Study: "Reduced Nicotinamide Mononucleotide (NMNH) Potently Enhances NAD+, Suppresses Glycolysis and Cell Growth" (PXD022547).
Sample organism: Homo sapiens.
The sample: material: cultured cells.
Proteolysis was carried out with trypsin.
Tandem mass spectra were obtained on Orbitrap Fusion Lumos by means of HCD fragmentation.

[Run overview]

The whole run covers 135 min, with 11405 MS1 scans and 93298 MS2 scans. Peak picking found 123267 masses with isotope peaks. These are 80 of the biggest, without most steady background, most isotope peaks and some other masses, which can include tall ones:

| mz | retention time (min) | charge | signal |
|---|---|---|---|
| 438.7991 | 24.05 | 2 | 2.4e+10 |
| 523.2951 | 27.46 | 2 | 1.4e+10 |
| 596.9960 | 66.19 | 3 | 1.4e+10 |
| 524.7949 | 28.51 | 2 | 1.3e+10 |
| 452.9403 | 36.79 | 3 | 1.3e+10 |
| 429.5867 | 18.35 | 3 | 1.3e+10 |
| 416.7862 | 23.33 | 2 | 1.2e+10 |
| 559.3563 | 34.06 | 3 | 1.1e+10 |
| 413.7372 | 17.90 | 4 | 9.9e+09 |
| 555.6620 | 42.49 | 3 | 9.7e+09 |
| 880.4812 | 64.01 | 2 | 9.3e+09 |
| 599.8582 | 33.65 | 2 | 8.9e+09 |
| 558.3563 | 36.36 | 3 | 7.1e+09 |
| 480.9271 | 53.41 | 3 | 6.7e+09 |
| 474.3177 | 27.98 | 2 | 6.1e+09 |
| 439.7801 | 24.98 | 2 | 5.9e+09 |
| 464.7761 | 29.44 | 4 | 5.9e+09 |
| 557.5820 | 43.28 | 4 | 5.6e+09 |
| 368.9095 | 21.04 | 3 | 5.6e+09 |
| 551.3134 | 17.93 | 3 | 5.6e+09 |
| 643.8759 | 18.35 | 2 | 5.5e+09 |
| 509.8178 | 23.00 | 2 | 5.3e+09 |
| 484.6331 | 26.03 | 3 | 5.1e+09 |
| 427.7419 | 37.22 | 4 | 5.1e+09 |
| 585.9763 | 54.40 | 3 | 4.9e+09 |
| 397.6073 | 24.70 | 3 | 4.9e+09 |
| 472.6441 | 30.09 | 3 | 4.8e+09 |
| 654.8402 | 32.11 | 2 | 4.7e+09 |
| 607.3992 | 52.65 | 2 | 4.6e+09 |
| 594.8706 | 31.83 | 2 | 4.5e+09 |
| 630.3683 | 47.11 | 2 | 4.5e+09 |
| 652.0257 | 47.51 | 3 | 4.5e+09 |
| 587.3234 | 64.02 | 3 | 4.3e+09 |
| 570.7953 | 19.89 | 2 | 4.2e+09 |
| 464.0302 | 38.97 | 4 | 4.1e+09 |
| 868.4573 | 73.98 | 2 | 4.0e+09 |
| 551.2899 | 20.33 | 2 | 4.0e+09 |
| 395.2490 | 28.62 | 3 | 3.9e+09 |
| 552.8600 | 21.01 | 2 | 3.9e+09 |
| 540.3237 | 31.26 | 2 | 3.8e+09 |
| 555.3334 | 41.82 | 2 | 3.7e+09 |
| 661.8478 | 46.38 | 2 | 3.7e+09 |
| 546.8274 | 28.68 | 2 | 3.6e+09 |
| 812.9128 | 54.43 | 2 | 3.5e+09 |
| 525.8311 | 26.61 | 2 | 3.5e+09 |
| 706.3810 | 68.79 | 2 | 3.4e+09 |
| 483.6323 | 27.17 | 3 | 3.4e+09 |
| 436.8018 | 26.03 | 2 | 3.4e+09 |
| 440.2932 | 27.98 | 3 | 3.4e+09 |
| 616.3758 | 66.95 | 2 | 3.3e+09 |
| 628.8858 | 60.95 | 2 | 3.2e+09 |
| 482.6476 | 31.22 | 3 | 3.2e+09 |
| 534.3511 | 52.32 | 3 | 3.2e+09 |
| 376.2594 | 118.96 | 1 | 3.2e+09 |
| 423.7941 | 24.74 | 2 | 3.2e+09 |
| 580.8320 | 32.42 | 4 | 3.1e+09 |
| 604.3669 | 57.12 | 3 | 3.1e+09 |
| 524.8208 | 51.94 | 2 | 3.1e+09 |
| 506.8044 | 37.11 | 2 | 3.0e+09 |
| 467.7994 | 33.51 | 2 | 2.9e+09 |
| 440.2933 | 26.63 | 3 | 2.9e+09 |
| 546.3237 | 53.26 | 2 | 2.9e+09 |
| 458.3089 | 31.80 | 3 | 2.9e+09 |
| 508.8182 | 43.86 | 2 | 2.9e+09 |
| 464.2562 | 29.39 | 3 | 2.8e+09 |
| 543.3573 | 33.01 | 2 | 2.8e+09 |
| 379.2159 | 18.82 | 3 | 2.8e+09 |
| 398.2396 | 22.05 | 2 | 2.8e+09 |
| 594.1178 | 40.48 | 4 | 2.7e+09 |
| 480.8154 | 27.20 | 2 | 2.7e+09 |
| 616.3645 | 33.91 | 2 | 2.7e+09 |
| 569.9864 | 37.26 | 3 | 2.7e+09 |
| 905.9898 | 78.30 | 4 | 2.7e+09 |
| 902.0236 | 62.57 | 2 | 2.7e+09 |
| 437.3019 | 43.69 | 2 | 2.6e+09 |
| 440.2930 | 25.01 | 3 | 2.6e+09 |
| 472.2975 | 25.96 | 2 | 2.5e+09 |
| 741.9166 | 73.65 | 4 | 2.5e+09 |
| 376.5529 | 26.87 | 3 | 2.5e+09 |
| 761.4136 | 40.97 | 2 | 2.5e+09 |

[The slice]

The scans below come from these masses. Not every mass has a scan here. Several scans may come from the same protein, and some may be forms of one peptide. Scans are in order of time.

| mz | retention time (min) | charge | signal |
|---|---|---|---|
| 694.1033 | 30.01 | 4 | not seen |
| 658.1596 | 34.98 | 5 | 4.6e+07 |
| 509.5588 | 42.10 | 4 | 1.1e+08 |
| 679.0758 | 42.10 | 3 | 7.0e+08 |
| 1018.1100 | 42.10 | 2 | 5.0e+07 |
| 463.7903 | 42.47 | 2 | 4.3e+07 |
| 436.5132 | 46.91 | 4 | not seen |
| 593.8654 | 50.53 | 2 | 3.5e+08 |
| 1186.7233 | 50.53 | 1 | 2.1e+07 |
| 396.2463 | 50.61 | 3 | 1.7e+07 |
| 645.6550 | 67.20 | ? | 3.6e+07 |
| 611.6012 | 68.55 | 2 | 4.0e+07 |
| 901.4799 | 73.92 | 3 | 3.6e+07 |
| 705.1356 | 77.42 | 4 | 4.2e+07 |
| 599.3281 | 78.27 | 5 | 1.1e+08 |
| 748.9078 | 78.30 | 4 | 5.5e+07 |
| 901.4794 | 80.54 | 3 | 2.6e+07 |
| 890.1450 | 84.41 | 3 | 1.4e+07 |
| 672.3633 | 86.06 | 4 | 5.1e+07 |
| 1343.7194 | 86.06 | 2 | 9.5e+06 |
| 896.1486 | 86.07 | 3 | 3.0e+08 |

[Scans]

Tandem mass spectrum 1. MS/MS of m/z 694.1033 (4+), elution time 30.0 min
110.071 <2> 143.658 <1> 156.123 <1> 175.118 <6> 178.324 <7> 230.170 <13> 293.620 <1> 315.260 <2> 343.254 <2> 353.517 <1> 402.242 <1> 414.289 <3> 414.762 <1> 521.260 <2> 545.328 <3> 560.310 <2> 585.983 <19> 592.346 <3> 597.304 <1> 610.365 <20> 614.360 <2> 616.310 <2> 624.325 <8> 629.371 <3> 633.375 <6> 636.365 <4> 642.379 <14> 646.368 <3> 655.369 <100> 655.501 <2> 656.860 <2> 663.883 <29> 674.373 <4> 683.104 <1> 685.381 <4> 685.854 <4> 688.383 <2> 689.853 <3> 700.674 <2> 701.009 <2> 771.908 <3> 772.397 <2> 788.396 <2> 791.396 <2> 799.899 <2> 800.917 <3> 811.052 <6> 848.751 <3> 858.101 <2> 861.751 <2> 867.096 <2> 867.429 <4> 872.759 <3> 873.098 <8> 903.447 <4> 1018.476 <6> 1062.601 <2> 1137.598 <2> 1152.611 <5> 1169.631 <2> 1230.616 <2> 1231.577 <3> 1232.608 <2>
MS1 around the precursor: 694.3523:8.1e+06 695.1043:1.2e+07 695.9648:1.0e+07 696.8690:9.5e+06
Suggested sequence: (+229.16)-IAMENDDGRTEEEK(+229.16)HSAVQR (prob. 0.99)
Protein: Ataxin-2-like protein (ATXN2L, Q8WWM7)
Peak assignments: 110.07 -> imm. H; 175.12 -> y1; 230.17 -> whole tag; 315.26 -> a1; 343.25 -> b1; 402.24 -> y3; 414.29 -> b2; 545.33 -> b3; 560.31 -> y5; 585.98 -> y13^3+; 592.35 -> y8^2+; 616.31 -> b9^2+; 624.33 -> y14^3+; 656.86 -> y9^2+; 674.37 -> b4; 689.85 -> prec-NH3^4+; 700.67 -> y16^3+; 701.01 -> y16^3+ iso1; 771.91 -> y11^2+; 791.40 -> b17^3+; 811.05 -> y19^3+; 867.10 -> b19^3+; 867.43 -> b19^3+ iso1; 903.45 -> b6; 1018.48 -> b7; 1231.58 -> b9

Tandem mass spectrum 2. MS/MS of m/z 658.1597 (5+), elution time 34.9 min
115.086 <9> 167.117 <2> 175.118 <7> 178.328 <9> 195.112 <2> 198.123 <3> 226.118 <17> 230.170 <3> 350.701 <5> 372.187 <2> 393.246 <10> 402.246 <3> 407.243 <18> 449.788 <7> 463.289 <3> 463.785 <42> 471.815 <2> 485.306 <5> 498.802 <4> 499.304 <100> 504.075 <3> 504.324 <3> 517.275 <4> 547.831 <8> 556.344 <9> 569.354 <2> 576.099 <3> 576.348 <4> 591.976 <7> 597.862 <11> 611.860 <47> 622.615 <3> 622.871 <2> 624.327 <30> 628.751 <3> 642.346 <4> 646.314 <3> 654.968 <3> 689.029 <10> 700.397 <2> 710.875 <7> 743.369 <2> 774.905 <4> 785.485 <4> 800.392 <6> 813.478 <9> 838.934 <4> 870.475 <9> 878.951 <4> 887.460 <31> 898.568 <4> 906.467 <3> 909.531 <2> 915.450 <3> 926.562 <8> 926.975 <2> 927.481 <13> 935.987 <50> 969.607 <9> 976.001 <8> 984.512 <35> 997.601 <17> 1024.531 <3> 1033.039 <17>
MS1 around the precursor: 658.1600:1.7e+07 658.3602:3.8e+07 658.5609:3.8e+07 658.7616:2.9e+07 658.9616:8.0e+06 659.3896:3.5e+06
Suggested sequence: (+229.16)-RGAEGILAPQPPPPQQHQERPGAAAIGSAR (prob. 0.99)
Protein: Ataxin-2-like protein (ATXN2L, Q8WWM7)
Peak assignments: 167.12 -> int PP-CO; 175.12 -> y1; 195.11 -> int PP; 198.12 -> int PQ-CO; 226.12 -> int PQ; 230.17 -> whole tag; 350.70 -> b5^2+; 407.24 -> b6^2+; 463.79 -> b7^2+; 499.30 -> b8^2+; 517.28 -> int PQPPP; 547.83 -> b9^2+; 591.98 -> y17^3+; 611.86 -> b10^2+; 624.33 -> y18^3+; 642.35 -> y13^2+; 689.03 -> y20^3+; 700.40 -> b5; 710.88 -> y14^2+; 774.91 -> y15^2+; 785.49 -> a6; 813.48 -> b6; 838.93 -> y16^2+; 870.48 -> y10; 878.95 -> y17-NH3^2+; 887.46 -> y17^2+; 898.57 -> a7; 909.53 -> b7-NH3; 926.56 -> b7; 926.98 -> y18-H2O^2+; 927.48 -> y18-NH3^2+; 935.99 -> y18^2+; 969.61 -> a8; 976.00 -> y19-NH3^2+; 984.51 -> y19^2+; 997.60 -> b8; 1024.53 -> y20-NH3^2+; 1033.04 -> y20^2+

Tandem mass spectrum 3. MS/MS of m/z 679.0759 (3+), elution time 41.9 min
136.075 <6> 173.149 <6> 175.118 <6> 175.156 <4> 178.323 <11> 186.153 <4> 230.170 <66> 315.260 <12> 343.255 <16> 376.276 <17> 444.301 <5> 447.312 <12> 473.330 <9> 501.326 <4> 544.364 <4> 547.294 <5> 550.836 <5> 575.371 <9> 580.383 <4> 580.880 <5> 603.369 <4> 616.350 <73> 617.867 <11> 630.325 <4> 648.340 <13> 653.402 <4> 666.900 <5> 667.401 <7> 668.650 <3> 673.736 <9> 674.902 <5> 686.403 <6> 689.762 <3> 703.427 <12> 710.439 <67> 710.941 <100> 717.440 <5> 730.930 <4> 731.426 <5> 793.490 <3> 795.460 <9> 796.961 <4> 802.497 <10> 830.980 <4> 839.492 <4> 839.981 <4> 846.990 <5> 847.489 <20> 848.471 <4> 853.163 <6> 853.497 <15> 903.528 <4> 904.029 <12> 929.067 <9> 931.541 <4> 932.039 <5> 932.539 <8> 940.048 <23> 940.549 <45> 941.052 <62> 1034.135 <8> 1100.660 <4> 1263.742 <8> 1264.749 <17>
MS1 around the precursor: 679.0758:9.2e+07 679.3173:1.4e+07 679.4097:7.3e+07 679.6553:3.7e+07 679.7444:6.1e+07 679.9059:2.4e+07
Suggested sequence: (+229.16)-ITGDPYK(+229.16)VQQAK(+229.16) (prob. 0.99)
Protein: Far upstream element-binding protein 1 (FUBP1, Q96AE4)
Peak assignments: 136.08 -> imm. Y; 230.17 -> whole tag; 315.26 -> a1; 343.26 -> b1; 376.28 -> y1; 444.30 -> b2; 447.31 -> y2; 473.33 -> a3; 501.33 -> b3; 575.37 -> y3; 580.38 -> y6^2+; 580.88 -> y6^2+ iso1; 616.35 -> b4; 653.40 -> y7-NH3^2+; 666.90 -> b8^2+; 667.40 -> b8^2+ iso1; 686.40 -> y4-NH3; 703.43 -> y4; 710.44 -> y8^2+; 710.94 -> y8^2+ iso1; 730.93 -> b9^2+; 731.43 -> b9^2+ iso1; 802.50 -> y5; 846.99 -> y11^2+

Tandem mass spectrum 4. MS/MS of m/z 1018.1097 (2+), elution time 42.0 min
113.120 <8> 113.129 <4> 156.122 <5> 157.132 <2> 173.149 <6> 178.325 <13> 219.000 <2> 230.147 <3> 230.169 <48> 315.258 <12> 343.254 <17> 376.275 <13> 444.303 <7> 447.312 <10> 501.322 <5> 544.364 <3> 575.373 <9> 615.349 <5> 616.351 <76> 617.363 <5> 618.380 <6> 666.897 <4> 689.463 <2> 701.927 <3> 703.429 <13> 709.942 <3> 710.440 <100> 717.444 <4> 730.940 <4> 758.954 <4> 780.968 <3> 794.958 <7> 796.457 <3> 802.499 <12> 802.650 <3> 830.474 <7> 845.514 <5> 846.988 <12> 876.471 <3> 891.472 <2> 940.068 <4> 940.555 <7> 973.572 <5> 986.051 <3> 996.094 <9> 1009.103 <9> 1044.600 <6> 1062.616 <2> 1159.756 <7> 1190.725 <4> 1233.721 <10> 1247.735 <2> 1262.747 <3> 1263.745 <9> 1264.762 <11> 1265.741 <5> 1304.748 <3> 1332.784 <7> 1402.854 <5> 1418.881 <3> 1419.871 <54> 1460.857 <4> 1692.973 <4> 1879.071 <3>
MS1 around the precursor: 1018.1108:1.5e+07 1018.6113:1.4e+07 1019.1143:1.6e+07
Same neutral mass as scan 3, in a different charge state and at about the same time. Recurring here: scan 3's b8^2+, y1, y2, y3, y4, y5, y8^2+ and y11^2+.
Suggested sequence: (+229.16)-ITGDPYK(+229.16)VQQAK(+229.16) (prob. 0.99)
Protein: Far upstream element-binding protein 1 (FUBP1, Q96AE4)
Peak assignments: 230.17 -> whole tag; 315.26 -> a1; 343.25 -> b1; 376.28 -> y1; 444.30 -> b2; 447.31 -> y2; 501.32 -> b3; 575.37 -> y3; 616.35 -> b4; 617.36 -> b7^2+; 618.38 -> int PYK(+229.16); 666.90 -> b8^2+; 701.93 -> y8-NH3^2+; 703.43 -> y4; 710.44 -> y8^2+; 758.95 -> y9-H2O^2+; 794.96 -> b10^2+; 796.46 -> y10^2+; 802.50 -> y5; 830.47 -> b11^2+; 845.51 -> int PYK(+229.16)VQ; 846.99 -> y11^2+; 876.47 -> b6; 973.57 -> int PYK(+229.16)VQQ; 1009.10 -> prec-H2O^2+; 1159.76 -> y6; 1233.72 -> b7; 1332.78 -> b8; 1402.85 -> y8-NH3; 1419.87 -> y8; 1460.86 -> b9; 1692.97 -> y11

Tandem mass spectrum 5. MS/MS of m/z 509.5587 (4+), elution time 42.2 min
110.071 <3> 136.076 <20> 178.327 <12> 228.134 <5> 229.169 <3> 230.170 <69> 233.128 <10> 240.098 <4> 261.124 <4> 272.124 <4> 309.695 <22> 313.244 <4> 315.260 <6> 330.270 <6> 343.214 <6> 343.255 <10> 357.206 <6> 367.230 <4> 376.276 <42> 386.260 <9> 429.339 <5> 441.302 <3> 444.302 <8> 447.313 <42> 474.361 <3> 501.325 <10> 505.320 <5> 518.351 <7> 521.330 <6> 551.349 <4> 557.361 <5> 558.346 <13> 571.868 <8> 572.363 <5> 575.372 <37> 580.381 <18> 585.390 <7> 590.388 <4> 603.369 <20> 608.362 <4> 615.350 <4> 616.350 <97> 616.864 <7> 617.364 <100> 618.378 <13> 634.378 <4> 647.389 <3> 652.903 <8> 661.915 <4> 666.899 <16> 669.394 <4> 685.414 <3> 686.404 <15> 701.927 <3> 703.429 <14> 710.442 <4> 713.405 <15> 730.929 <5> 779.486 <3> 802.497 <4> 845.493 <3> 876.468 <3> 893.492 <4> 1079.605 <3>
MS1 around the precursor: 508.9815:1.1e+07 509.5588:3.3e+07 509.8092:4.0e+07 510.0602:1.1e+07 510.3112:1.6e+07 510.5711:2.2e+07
Same neutral mass as scan 3, in a different charge state and at about the same time. Recurring here: that scan's b9^2+, y1, y2, y3, y4, y5, y6^2+ and y8^2+.
Suggested sequence: (+229.16)-ITGDPYK(+229.16)VQQAK(+229.16) (prob. 0.99)
Protein: Far upstream element-binding protein 1 (FUBP1, Q96AE4)
Peak assignments: 136.08 -> imm. Y; 228.13 -> int VQ; 230.17 -> whole tag; 233.13 -> int PY-CO; 261.12 -> int PY; 315.26 -> a1; 343.26 -> b1; 376.28 -> y1; 444.30 -> b2; 447.31 -> y2; 501.33 -> b3; 521.33 -> int YK(+229.16); 557.36 -> y3-H2O; 558.35 -> y3-NH3; 571.87 -> y6-NH3^2+; 575.37 -> y3; 580.38 -> y6^2+; 585.39 -> int K(+229.16)VQ; 608.36 -> b7-H2O^2+; 616.35 -> b4; 617.36 -> b7^2+; 618.38 -> int PYK(+229.16); 661.92 -> y7^2+; 666.90 -> b8^2+; 685.41 -> y4-H2O; 686.40 -> y4-NH3; 701.93 -> y8-NH3^2+; 703.43 -> y4; 710.44 -> y8^2+; 713.41 -> b5; 730.93 -> b9^2+; 802.50 -> y5; 876.47 -> b6

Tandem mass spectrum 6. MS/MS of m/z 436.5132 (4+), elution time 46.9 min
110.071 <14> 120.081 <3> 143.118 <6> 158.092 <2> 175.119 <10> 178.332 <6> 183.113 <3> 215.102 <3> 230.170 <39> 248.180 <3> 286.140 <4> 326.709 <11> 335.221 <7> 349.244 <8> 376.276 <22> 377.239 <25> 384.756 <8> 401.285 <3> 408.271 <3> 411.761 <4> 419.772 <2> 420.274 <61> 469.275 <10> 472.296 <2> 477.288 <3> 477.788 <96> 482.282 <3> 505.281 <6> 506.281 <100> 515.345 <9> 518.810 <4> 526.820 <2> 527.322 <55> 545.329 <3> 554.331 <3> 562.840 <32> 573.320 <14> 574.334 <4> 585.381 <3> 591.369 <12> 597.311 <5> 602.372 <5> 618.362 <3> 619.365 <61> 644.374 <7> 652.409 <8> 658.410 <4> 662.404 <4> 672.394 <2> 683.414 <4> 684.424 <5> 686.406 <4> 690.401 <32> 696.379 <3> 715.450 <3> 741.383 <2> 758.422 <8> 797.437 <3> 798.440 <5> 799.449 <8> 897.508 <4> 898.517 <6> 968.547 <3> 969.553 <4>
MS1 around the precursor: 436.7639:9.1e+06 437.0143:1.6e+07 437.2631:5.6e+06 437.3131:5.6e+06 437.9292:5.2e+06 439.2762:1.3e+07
Suggested sequence: (+229.16)-FELAVDAVHRK(+229.16) (prob. 0.99)
Protein: Ataxin-2-like protein (ATXN2L, Q8WWM7)
Peak assignments: 110.07 -> imm. H; 120.08 -> imm. F; 215.10 -> int VD; 230.17 -> whole tag; 286.14 -> int AVD; 326.71 -> y3-NH3^2+; 335.22 -> y3^2+; 349.24 -> a1; 376.28 -> y1; 377.24 -> b1; 384.76 -> y4^2+; 411.76 -> y5-NH3^2+; 420.27 -> y5^2+; 469.28 -> y6-NH3^2+; 477.79 -> y6^2+; 506.28 -> b2; 515.35 -> y2-NH3; 518.81 -> y7-NH3^2+; 527.32 -> y7^2+; 554.33 -> y8-NH3^2+; 562.84 -> y8^2+; 591.37 -> a3; 619.37 -> b3; 652.41 -> y3-NH3; 662.40 -> a4; 672.39 -> b4-H2O; 690.40 -> b4

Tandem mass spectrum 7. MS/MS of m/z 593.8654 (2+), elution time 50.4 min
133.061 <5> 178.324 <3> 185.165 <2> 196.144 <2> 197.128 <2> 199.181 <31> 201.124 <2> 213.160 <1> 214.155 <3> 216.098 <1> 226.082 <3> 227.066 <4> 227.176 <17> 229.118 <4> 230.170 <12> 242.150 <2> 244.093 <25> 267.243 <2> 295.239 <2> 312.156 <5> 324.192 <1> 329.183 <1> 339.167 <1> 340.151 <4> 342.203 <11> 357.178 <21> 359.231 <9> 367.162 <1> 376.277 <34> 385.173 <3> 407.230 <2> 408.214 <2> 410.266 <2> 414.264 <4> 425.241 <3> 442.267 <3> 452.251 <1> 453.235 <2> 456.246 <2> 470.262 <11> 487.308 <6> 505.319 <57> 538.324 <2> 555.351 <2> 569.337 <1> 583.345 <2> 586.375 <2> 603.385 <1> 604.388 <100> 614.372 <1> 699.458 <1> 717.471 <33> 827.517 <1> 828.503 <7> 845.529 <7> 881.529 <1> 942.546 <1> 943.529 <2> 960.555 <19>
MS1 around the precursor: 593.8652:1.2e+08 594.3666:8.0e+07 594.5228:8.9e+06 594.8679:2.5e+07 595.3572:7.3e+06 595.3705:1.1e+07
Suggested sequence: LLDQIVEK(+229.16) (prob. 0.99)
Protein: Far upstream element-binding protein 1 (FUBP1, Q96AE4)
Peak assignments: 185.17 -> int IV-CO; 199.18 -> a2; 201.12 -> int LD-CO; 213.16 -> int IV; 214.16 -> int QI-CO; 216.10 -> int DQ-CO; 227.18 -> b2; 229.12 -> int LD; 230.17 -> whole tag; 242.15 -> int QI; 244.09 -> int DQ; 324.19 -> b3-H2O; 342.20 -> b3; 357.18 -> int LDQ; 376.28 -> y1; 414.26 -> y5-H2O^2+; 442.27 -> a4; 452.25 -> b4-H2O; 453.24 -> b4-NH3; 456.25 -> int DQIV; 470.26 -> b4; 487.31 -> y2-H2O; 505.32 -> y2; 555.35 -> a5; 583.35 -> b5; 586.38 -> y3-H2O; 604.39 -> y3; 699.46 -> y4-H2O; 717.47 -> y4; 827.52 -> y5-H2O; 828.50 -> y5-NH3; 845.53 -> y5; 942.55 -> y6-H2O; 943.53 -> y6-NH3; 960.56 -> y6

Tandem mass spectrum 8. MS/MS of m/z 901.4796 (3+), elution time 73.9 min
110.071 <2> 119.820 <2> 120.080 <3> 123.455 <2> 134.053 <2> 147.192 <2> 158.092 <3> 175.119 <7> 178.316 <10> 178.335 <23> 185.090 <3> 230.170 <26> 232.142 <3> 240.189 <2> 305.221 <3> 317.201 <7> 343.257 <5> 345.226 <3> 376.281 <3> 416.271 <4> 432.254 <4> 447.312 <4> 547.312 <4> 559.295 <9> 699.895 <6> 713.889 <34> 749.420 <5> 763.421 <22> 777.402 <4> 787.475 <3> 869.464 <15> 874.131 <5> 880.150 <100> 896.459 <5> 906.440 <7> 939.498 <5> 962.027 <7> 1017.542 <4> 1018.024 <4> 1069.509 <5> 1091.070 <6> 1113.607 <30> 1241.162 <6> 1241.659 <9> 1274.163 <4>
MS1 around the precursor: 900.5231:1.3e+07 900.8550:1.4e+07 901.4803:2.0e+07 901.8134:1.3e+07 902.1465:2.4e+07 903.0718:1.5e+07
Suggested sequence: (+229.16)-SVMTEEYK(+229.16)VPDGM(+15.99)VGFIIGR (prob. 0.99)
Protein: Far upstream element-binding protein 1 (FUBP1, Q96AE4)
Peak assignments: 120.08 -> imm. F; 158.09 -> y1-NH3; 175.12 -> y1; 230.17 -> whole tag; 232.14 -> y2; 317.20 -> b1; 345.23 -> y3; 416.27 -> b2; 547.31 -> b3; 713.89 -> b8^2+; 763.42 -> b9^2+; 777.40 -> b5; 869.46 -> b11^2+; 880.15 -> prec-CH4SO^3+; 906.44 -> b6; 1069.51 -> b7; 1113.61 -> y11-CH4SO

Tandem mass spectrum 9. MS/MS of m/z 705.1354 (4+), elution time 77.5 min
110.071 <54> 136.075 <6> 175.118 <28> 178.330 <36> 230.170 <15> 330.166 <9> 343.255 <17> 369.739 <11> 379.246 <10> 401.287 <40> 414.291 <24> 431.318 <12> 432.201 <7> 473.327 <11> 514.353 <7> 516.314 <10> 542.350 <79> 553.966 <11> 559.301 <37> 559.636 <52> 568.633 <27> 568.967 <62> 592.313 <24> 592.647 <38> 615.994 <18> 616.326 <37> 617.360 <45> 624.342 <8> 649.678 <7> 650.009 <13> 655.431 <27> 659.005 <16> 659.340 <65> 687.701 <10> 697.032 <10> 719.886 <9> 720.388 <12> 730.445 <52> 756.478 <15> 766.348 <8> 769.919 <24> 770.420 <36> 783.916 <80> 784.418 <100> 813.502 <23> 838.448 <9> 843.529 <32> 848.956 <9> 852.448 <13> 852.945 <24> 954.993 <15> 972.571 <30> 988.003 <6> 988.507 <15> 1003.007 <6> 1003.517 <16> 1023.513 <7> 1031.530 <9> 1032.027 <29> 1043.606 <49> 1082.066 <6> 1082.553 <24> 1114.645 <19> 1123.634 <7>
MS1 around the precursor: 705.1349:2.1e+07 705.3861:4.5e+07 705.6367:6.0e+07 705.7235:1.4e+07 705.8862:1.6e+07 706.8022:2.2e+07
Suggested sequence: (+229.16)-IAQITGPPDRC(+57.02)QHAAEIITDLLR (prob. 0.99)
Protein: Far upstream element-binding protein 1 (FUBP1, Q96AE4)
Peak assignments: 110.07 -> imm. H; 175.12 -> y1; 230.17 -> whole tag; 330.17 -> int ITD; 343.26 -> b1; 401.29 -> y3; 414.29 -> b2; 514.35 -> a3; 516.31 -> y4; 542.35 -> b3; 568.63 -> b13^3+; 592.31 -> b14^3+; 592.65 -> b14^3+ iso1; 615.99 -> b15^3+; 616.33 -> b15^3+ iso1; 617.36 -> y5; 655.43 -> b4; 659.01 -> b16^3+; 719.89 -> b11^2+; 720.39 -> b11^2+ iso1; 730.45 -> y6; 756.48 -> b5; 783.92 -> b12^2+; 784.42 -> b12^2+ iso1; 813.50 -> b6; 843.53 -> y7; 852.45 -> b13^2+; 852.95 -> b13^2+ iso1; 972.57 -> y8; 988.00 -> b16^2+; 1031.53 -> y18^2+; 1043.61 -> y9; 1114.65 -> y10

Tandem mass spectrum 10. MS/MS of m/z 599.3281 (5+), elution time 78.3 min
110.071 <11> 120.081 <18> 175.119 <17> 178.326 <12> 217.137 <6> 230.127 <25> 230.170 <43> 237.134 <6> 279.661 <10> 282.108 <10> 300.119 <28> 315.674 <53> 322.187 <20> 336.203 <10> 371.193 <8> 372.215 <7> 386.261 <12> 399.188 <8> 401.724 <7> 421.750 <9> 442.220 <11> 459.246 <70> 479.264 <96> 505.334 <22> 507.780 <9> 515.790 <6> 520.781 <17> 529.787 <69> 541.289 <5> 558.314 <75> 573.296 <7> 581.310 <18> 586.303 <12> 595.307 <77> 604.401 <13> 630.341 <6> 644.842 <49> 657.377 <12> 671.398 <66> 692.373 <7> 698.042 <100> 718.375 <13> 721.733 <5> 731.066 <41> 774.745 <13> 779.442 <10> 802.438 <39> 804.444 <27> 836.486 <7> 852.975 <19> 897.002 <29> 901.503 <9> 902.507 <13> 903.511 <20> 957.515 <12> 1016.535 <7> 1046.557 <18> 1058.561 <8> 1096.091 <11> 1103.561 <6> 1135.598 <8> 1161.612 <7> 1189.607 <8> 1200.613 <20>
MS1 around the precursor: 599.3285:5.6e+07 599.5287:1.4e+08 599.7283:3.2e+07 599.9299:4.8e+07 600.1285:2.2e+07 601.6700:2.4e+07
Suggested sequence: (+229.16)-REDIVDTMVFK(+229.16)PSDVMLVHFR (prob. 0.99)
Protein: Ataxin-2-like protein (ATXN2L, Q8WWM7)
Peak assignments: 110.07 -> imm. H; 120.08 -> imm. F; 175.12 -> y1; 230.13 -> y3^2+; 230.17 -> whole tag; 237.13 -> int VH; 279.66 -> y4^2+; 282.11 -> int PSD-H2O; 300.12 -> int PSD; 315.67 -> b3^2+; 322.19 -> y2; 336.20 -> y5^2+; 372.22 -> b4^2+; 399.19 -> int PSDV; 401.72 -> y6^2+; 421.75 -> b5^2+; 442.22 -> y3-NH3; 459.25 -> y3; 479.26 -> b6^2+; 505.33 -> int FK(+229.16); 520.78 -> b7-H2O^2+; 529.79 -> b7^2+; 541.29 -> y4-NH3; 558.31 -> y4; 586.30 -> b8-H2O^2+; 595.31 -> b8^2+; 604.40 -> int VFK(+229.16); 630.34 -> b3; 644.84 -> b9^2+; 657.38 -> int K(+229.16)PSD; 671.40 -> y5; 698.04 -> b14^3+; 718.38 -> b10^2+; 731.07 -> b15^3+; 774.75 -> b16^3+; 779.44 -> y11^2+; 802.44 -> y6; 852.98 -> y12^2+; 897.00 -> b11^2+; 901.50 -> y7; 902.51 -> y13^2+; 957.52 -> b6; 1016.54 -> y8; 1046.56 -> b14^2+; 1058.56 -> b7; 1096.09 -> b15^2+; 1103.56 -> y9; 1161.61 -> b16^2+; 1189.61 -> b8; 1200.61 -> y10

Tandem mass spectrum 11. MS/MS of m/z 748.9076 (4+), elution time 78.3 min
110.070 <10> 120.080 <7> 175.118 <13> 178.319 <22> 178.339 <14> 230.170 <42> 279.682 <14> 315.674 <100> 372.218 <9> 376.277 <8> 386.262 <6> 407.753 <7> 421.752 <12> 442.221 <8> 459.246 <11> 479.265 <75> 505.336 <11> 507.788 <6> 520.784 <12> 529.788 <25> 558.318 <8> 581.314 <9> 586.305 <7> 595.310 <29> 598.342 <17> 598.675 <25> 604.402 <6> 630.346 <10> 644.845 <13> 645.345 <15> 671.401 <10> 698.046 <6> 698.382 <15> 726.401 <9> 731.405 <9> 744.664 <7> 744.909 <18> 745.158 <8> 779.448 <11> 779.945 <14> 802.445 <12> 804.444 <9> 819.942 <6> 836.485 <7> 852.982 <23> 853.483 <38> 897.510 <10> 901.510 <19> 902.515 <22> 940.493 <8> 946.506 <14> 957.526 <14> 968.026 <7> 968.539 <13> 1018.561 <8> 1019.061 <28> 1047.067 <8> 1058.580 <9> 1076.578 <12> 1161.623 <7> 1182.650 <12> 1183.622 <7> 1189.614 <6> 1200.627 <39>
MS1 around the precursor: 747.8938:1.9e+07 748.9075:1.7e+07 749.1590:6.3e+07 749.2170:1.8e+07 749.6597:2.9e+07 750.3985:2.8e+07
The same neutral mass as scan 10, at another charge and at about the same time. Shared peaks include scan 10's y4, y5, y6, y7, y10, y11^2+, y12^2+ and y13^2+.
Suggested sequence: (+229.16)-REDIVDTMVFK(+229.16)PSDVMLVHFR (prob. 0.99)
Protein: Ataxin-2-like protein (ATXN2L, Q8WWM7)
Peak assignments: 110.07 -> imm. H; 120.08 -> imm. F; 175.12 -> y1; 230.17 -> whole tag; 315.67 -> b3^2+; 372.22 -> b4^2+; 421.75 -> b5^2+; 442.22 -> y3-NH3; 459.25 -> y3; 479.27 -> b6^2+; 505.34 -> int FK(+229.16); 520.78 -> b7-H2O^2+; 529.79 -> b7^2+; 558.32 -> y4; 586.31 -> b8-H2O^2+; 595.31 -> b8^2+; 598.34 -> b11^3+; 598.68 -> b11^3+ iso1; 604.40 -> int VFK(+229.16); 630.35 -> b3; 644.85 -> b9^2+; 645.35 -> b9^2+ iso1; 671.40 -> y5; 698.05 -> b14^3+; 698.38 -> b14^3+ iso1; 726.40 -> b4-NH3; 744.66 -> prec-NH3^4+; 744.91 -> prec-NH3^4+ iso1; 745.16 -> prec-NH3^4+ iso2; 779.45 -> y11^2+; 779.95 -> y11^2+ iso1; 802.45 -> y6; 852.98 -> y12^2+; 853.48 -> y12^2+ iso1; 901.51 -> y7; 902.52 -> y13^2+; 940.49 -> b6-NH3; 957.53 -> b6; 968.03 -> y14^2+; 1018.56 -> y15^2+; 1058.58 -> b7; 1161.62 -> b16^2+; 1189.61 -> b8; 1200.63 -> y10

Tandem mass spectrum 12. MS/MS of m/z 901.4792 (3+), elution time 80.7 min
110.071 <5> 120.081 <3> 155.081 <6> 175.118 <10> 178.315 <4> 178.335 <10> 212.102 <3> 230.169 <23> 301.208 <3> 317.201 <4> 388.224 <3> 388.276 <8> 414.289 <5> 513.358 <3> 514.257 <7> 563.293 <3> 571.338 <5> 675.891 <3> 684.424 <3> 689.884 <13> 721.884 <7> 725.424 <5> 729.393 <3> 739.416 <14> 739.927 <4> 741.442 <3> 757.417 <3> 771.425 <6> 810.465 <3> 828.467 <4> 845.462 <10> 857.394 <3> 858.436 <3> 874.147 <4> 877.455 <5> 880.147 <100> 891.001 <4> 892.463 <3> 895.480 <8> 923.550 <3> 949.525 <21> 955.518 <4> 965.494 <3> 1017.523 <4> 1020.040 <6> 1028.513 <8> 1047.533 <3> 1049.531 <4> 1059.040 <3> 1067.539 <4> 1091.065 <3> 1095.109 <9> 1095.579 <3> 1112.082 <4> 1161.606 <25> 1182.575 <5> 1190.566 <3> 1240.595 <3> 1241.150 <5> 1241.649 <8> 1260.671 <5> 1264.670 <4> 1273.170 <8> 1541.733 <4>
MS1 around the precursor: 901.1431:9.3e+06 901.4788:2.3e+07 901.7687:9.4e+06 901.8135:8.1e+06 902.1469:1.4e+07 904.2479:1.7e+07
Suggested sequence: (+229.16)-SVM(+15.99)TEEYK(+229.16)VPDGMVGFIIGR (prob. 0.90)
Protein: Far upstream element-binding protein 1 (FUBP1, Q96AE4)
Peak assignments: 120.08 -> imm. F; 175.12 -> y1; 230.17 -> whole tag; 317.20 -> b1; 388.28 -> a2; 721.88 -> b8^2+; 729.39 -> b5-CH4SO; 858.44 -> b6-CH4SO; 877.46 -> b11^2+; 880.15 -> prec-CH4SO^3+; 891.00 -> y14^2+; 895.48 -> prec-H2O^3+; 949.53 -> y9; 955.52 -> y15^2+; 1020.04 -> y16^2+; 1047.53 -> y10-NH3; 1049.53 -> b15^2+; 1161.61 -> y11; 1260.67 -> y12; 1264.67 -> b19^2+

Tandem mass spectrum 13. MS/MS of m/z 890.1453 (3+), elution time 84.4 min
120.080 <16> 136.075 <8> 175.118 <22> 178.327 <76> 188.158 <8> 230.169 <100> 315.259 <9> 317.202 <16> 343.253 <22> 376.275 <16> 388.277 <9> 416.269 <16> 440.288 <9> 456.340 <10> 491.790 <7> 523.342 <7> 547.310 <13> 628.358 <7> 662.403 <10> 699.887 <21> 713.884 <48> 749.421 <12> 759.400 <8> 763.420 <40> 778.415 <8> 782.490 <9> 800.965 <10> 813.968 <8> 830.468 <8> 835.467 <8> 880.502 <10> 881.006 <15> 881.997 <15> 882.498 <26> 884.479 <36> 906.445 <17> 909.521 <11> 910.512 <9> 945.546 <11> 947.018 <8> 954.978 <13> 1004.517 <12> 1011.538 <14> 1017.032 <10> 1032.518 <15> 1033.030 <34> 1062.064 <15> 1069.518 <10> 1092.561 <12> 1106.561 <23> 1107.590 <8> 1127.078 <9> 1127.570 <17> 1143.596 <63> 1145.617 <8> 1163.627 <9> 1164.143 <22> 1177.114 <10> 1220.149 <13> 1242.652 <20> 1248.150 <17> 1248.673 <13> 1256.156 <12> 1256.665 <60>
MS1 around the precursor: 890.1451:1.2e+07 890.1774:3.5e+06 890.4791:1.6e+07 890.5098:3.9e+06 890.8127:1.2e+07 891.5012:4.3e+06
Compared with scan 12, this peptide measures about 34.00 Da lighter. Recurring here: scan 12's b1 and y1. Moved by the same mass, divided by the ion's charge: scan 12's b15^2+ to 1032.52.
Suggested sequence: (+229.16)-SVMTEEYK(+229.16)VPD(-18.01)GMVGFIIGR (prob. 0.80)
Protein: Far upstream element-binding protein 1 (FUBP1, Q96AE4), if the peptide is right
Peak assignments: 120.08 -> imm. F; 136.08 -> imm. Y; 175.12 -> y1; 230.17 -> whole tag; 317.20 -> b1; 388.28 -> a2; 416.27 -> b2; 547.31 -> b3; 662.40 -> y6; 713.88 -> b8^2+; 759.40 -> b5-H2O; 763.42 -> b9^2+; 882.00 -> y14^2+; 882.50 -> y14^2+ iso1; 884.48 -> prec-NH3^3+; 906.45 -> b6; 1032.52 -> b15^2+; 1069.52 -> b7; 1127.08 -> y18^2+; 1127.57 -> y18^2+ iso1; 1143.60 -> y11; 1242.65 -> y12

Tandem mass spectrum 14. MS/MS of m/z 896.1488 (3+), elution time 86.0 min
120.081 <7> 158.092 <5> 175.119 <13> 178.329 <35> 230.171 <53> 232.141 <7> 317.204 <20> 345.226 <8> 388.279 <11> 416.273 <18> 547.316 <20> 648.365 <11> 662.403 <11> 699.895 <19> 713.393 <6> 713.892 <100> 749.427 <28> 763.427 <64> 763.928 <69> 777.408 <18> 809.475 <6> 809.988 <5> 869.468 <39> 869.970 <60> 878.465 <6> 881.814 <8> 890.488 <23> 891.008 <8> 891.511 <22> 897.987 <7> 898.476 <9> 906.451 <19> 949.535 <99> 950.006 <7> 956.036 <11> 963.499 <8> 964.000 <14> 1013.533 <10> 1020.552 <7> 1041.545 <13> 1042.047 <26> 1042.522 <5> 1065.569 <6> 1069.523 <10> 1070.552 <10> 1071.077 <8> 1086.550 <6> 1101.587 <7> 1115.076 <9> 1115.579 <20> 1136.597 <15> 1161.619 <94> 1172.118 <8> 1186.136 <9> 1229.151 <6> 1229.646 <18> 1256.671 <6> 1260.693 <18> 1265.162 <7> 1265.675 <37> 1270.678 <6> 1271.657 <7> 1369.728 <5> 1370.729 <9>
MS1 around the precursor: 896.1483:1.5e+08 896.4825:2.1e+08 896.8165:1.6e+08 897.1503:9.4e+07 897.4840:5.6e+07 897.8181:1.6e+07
Against scan 12, this peptide measures about 15.99 Da lighter. Recurring here: scan 12's b1, y1, y9, y11, y12 and y14^2+. Shifted by that mass, divided by the ion's charge: scan 12's b8^2+ to 713.89, b11^2+ to 869.47, b15^2+ to 1041.55, b19^2+ to 1256.67.
Suggested sequence: (+229.16)-SVMTEEYK(+229.16)VPDGMVGFIIGR (prob. 0.99)
Protein: Far upstream element-binding protein 1 (FUBP1, Q96AE4)
Peak assignments: 120.08 -> imm. F; 158.09 -> y1-NH3; 175.12 -> y1; 230.17 -> whole tag; 232.14 -> y2; 317.20 -> b1; 345.23 -> y3; 388.28 -> a2; 416.27 -> b2; 547.32 -> b3; 648.37 -> b4; 662.40 -> y6; 713.89 -> b8^2+; 763.43 -> b9^2+; 763.93 -> b9^2+ iso1; 777.41 -> b5; 809.48 -> y13^2+; 869.47 -> b11^2+; 869.97 -> b11^2+ iso1; 890.49 -> prec-NH3^3+; 891.01 -> y14^2+; 897.99 -> b12^2+; 906.45 -> b6; 949.54 -> y9; 963.50 -> b13^2+; 964.00 -> b13^2+ iso1; 1041.55 -> b15^2+; 1042.05 -> b15^2+ iso1; 1069.52 -> b7; 1115.08 -> b16^2+; 1115.58 -> b16^2+ iso1; 1161.62 -> y11; 1256.67 -> b19^2+; 1260.69 -> y12

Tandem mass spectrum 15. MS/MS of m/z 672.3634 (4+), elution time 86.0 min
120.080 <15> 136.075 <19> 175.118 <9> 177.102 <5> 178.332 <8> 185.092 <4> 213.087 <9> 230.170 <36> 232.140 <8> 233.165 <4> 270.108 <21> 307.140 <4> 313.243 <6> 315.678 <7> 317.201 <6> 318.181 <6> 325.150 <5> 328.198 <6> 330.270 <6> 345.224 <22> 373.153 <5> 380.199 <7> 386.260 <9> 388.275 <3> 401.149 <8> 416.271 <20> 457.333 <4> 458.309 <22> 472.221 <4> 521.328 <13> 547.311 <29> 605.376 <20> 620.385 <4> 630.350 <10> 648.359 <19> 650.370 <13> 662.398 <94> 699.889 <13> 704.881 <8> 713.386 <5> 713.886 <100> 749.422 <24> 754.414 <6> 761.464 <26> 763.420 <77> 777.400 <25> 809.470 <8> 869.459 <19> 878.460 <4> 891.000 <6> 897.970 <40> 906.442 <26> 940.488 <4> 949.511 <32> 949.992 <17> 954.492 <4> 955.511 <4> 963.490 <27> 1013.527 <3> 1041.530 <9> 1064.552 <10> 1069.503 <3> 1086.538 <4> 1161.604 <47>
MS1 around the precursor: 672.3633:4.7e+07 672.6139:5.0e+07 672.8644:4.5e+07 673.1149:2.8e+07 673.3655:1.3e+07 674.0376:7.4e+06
The same neutral mass as scan 14, at another charge and at about the same time. Recurring here: that scan's b15^2+, y1, y2, y3, y6, y11, y13^2+ and y14^2+.
Suggested sequence: (+229.16)-SVMTEEYK(+229.16)VPDGMVGFIIGR (prob. 0.99)
Protein: Far upstream element-binding protein 1 (FUBP1, Q96AE4)
Peak assignments: 120.08 -> imm. F; 136.08 -> imm. Y; 175.12 -> y1; 185.09 -> int PD-CO; 213.09 -> int PD; 230.17 -> whole tag; 232.14 -> y2; 270.11 -> int PDG; 317.20 -> b1; 318.18 -> int GFI; 328.20 -> y3-NH3; 345.22 -> y3; 388.28 -> a2; 401.15 -> int PDGM; 416.27 -> b2; 457.33 -> int K(+229.16)V; 458.31 -> y4; 521.33 -> int YK(+229.16); 547.31 -> b3; 605.38 -> y5; 630.35 -> b4-H2O; 648.36 -> b4; 650.37 -> int EYK(+229.16); 662.40 -> y6; 704.88 -> b8-H2O^2+; 713.89 -> b8^2+; 754.41 -> b9-H2O^2+; 761.46 -> y7; 763.42 -> b9^2+; 777.40 -> b5; 809.47 -> y13^2+; 869.46 -> b11^2+; 891.00 -> y14^2+; 897.97 -> b12^2+; 906.44 -> b6; 954.49 -> b13-H2O^2+; 963.49 -> b13^2+; 1041.53 -> b15^2+; 1064.55 -> y10; 1069.50 -> b7; 1161.60 -> y11

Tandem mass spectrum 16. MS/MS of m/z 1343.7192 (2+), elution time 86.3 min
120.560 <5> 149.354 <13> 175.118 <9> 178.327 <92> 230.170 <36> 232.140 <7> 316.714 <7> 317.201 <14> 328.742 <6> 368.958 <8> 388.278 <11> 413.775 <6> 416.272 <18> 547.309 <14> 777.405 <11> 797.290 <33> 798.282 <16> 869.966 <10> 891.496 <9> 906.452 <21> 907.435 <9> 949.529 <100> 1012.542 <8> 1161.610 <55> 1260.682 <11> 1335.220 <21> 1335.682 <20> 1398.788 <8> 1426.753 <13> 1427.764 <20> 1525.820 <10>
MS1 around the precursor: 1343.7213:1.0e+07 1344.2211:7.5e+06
The same neutral mass as scan 15, in a different charge state and at about the same time. The peaks in common include scan 15's b1, b2, b3, b5, b6, y1, y2 and y11.
Suggested sequence: (+229.16)-SVMTEEYK(+229.16)VPDGMVGFIIGR (prob. 0.99)
Protein: Far upstream element-binding protein 1 (FUBP1, Q96AE4)
Peak assignments: 175.12 -> y1; 230.17 -> whole tag; 232.14 -> y2; 317.20 -> b1; 388.28 -> a2; 416.27 -> b2; 547.31 -> b3; 777.41 -> b5; 906.45 -> b6; 949.53 -> y9; 1161.61 -> y11; 1260.68 -> y12; 1335.22 -> prec-NH3^2+; 1426.75 -> b8; 1427.76 -> b8 iso1; 1525.82 -> b9

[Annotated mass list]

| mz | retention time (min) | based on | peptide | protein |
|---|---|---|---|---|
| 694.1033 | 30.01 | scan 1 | (+229.16)-IAMENDDGRTEEEK(+229.16)HSAVQR | ATXN2L |
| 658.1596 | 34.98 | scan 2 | (+229.16)-RGAEGILAPQPPPPQQHQERPGAAAIGSAR | ATXN2L |
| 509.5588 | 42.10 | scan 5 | (+229.16)-ITGDPYK(+229.16)VQQAK(+229.16) | FUBP1 |
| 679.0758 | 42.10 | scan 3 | (+229.16)-ITGDPYK(+229.16)VQQAK(+229.16) | FUBP1 |
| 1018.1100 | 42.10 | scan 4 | (+229.16)-ITGDPYK(+229.16)VQQAK(+229.16) | FUBP1 |
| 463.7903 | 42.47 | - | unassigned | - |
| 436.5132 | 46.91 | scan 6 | (+229.16)-FELAVDAVHRK(+229.16) | ATXN2L |
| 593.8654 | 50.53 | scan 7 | LLDQIVEK(+229.16) | FUBP1 |
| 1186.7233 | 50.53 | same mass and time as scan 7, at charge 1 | LLDQIVEK(+229.16) | FUBP1 |
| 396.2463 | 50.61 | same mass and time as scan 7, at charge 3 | LLDQIVEK(+229.16) | FUBP1 |
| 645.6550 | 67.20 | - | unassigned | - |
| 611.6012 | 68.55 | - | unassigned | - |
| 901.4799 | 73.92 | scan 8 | (+229.16)-SVMTEEYK(+229.16)VPDGM(+15.99)VGFIIGR | FUBP1 |
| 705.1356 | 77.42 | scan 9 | (+229.16)-IAQITGPPDRC(+57.02)QHAAEIITDLLR | FUBP1 |
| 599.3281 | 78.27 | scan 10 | (+229.16)-REDIVDTMVFK(+229.16)PSDVMLVHFR | ATXN2L |
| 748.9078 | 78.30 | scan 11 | (+229.16)-REDIVDTMVFK(+229.16)PSDVMLVHFR | ATXN2L |
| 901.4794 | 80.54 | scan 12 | (+229.16)-SVM(+15.99)TEEYK(+229.16)VPDGMVGFIIGR | FUBP1 |
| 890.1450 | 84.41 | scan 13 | (+229.16)-SVMTEEYK(+229.16)VPD(-18.01)GMVGFIIGR (uncertain) | FUBP1, if the peptide is right |
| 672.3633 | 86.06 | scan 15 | (+229.16)-SVMTEEYK(+229.16)VPDGMVGFIIGR | FUBP1 |
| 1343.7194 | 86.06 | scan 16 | (+229.16)-SVMTEEYK(+229.16)VPDGMVGFIIGR | FUBP1 |
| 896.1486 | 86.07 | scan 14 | (+229.16)-SVMTEEYK(+229.16)VPDGMVGFIIGR | FUBP1 |

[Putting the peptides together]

- Scans 1, 2, 6, 10 and 11: 4 peptides of Ataxin-2-like protein (ATXN2L, Q8WWM7). These scans cover residues 71-100, 156-166, 176-196 and 313-332 of its 1075 residues.
- Scans 3, 4, 5, 7, 8, 9, 12, 14, 15 and 16: 4 peptides of Far upstream element-binding protein 1 (FUBP1, Q96AE4). These scans cover residues 99-118, 163-170, 237-248 and 322-344 of its 644 residues. Scan 13 may belong here too.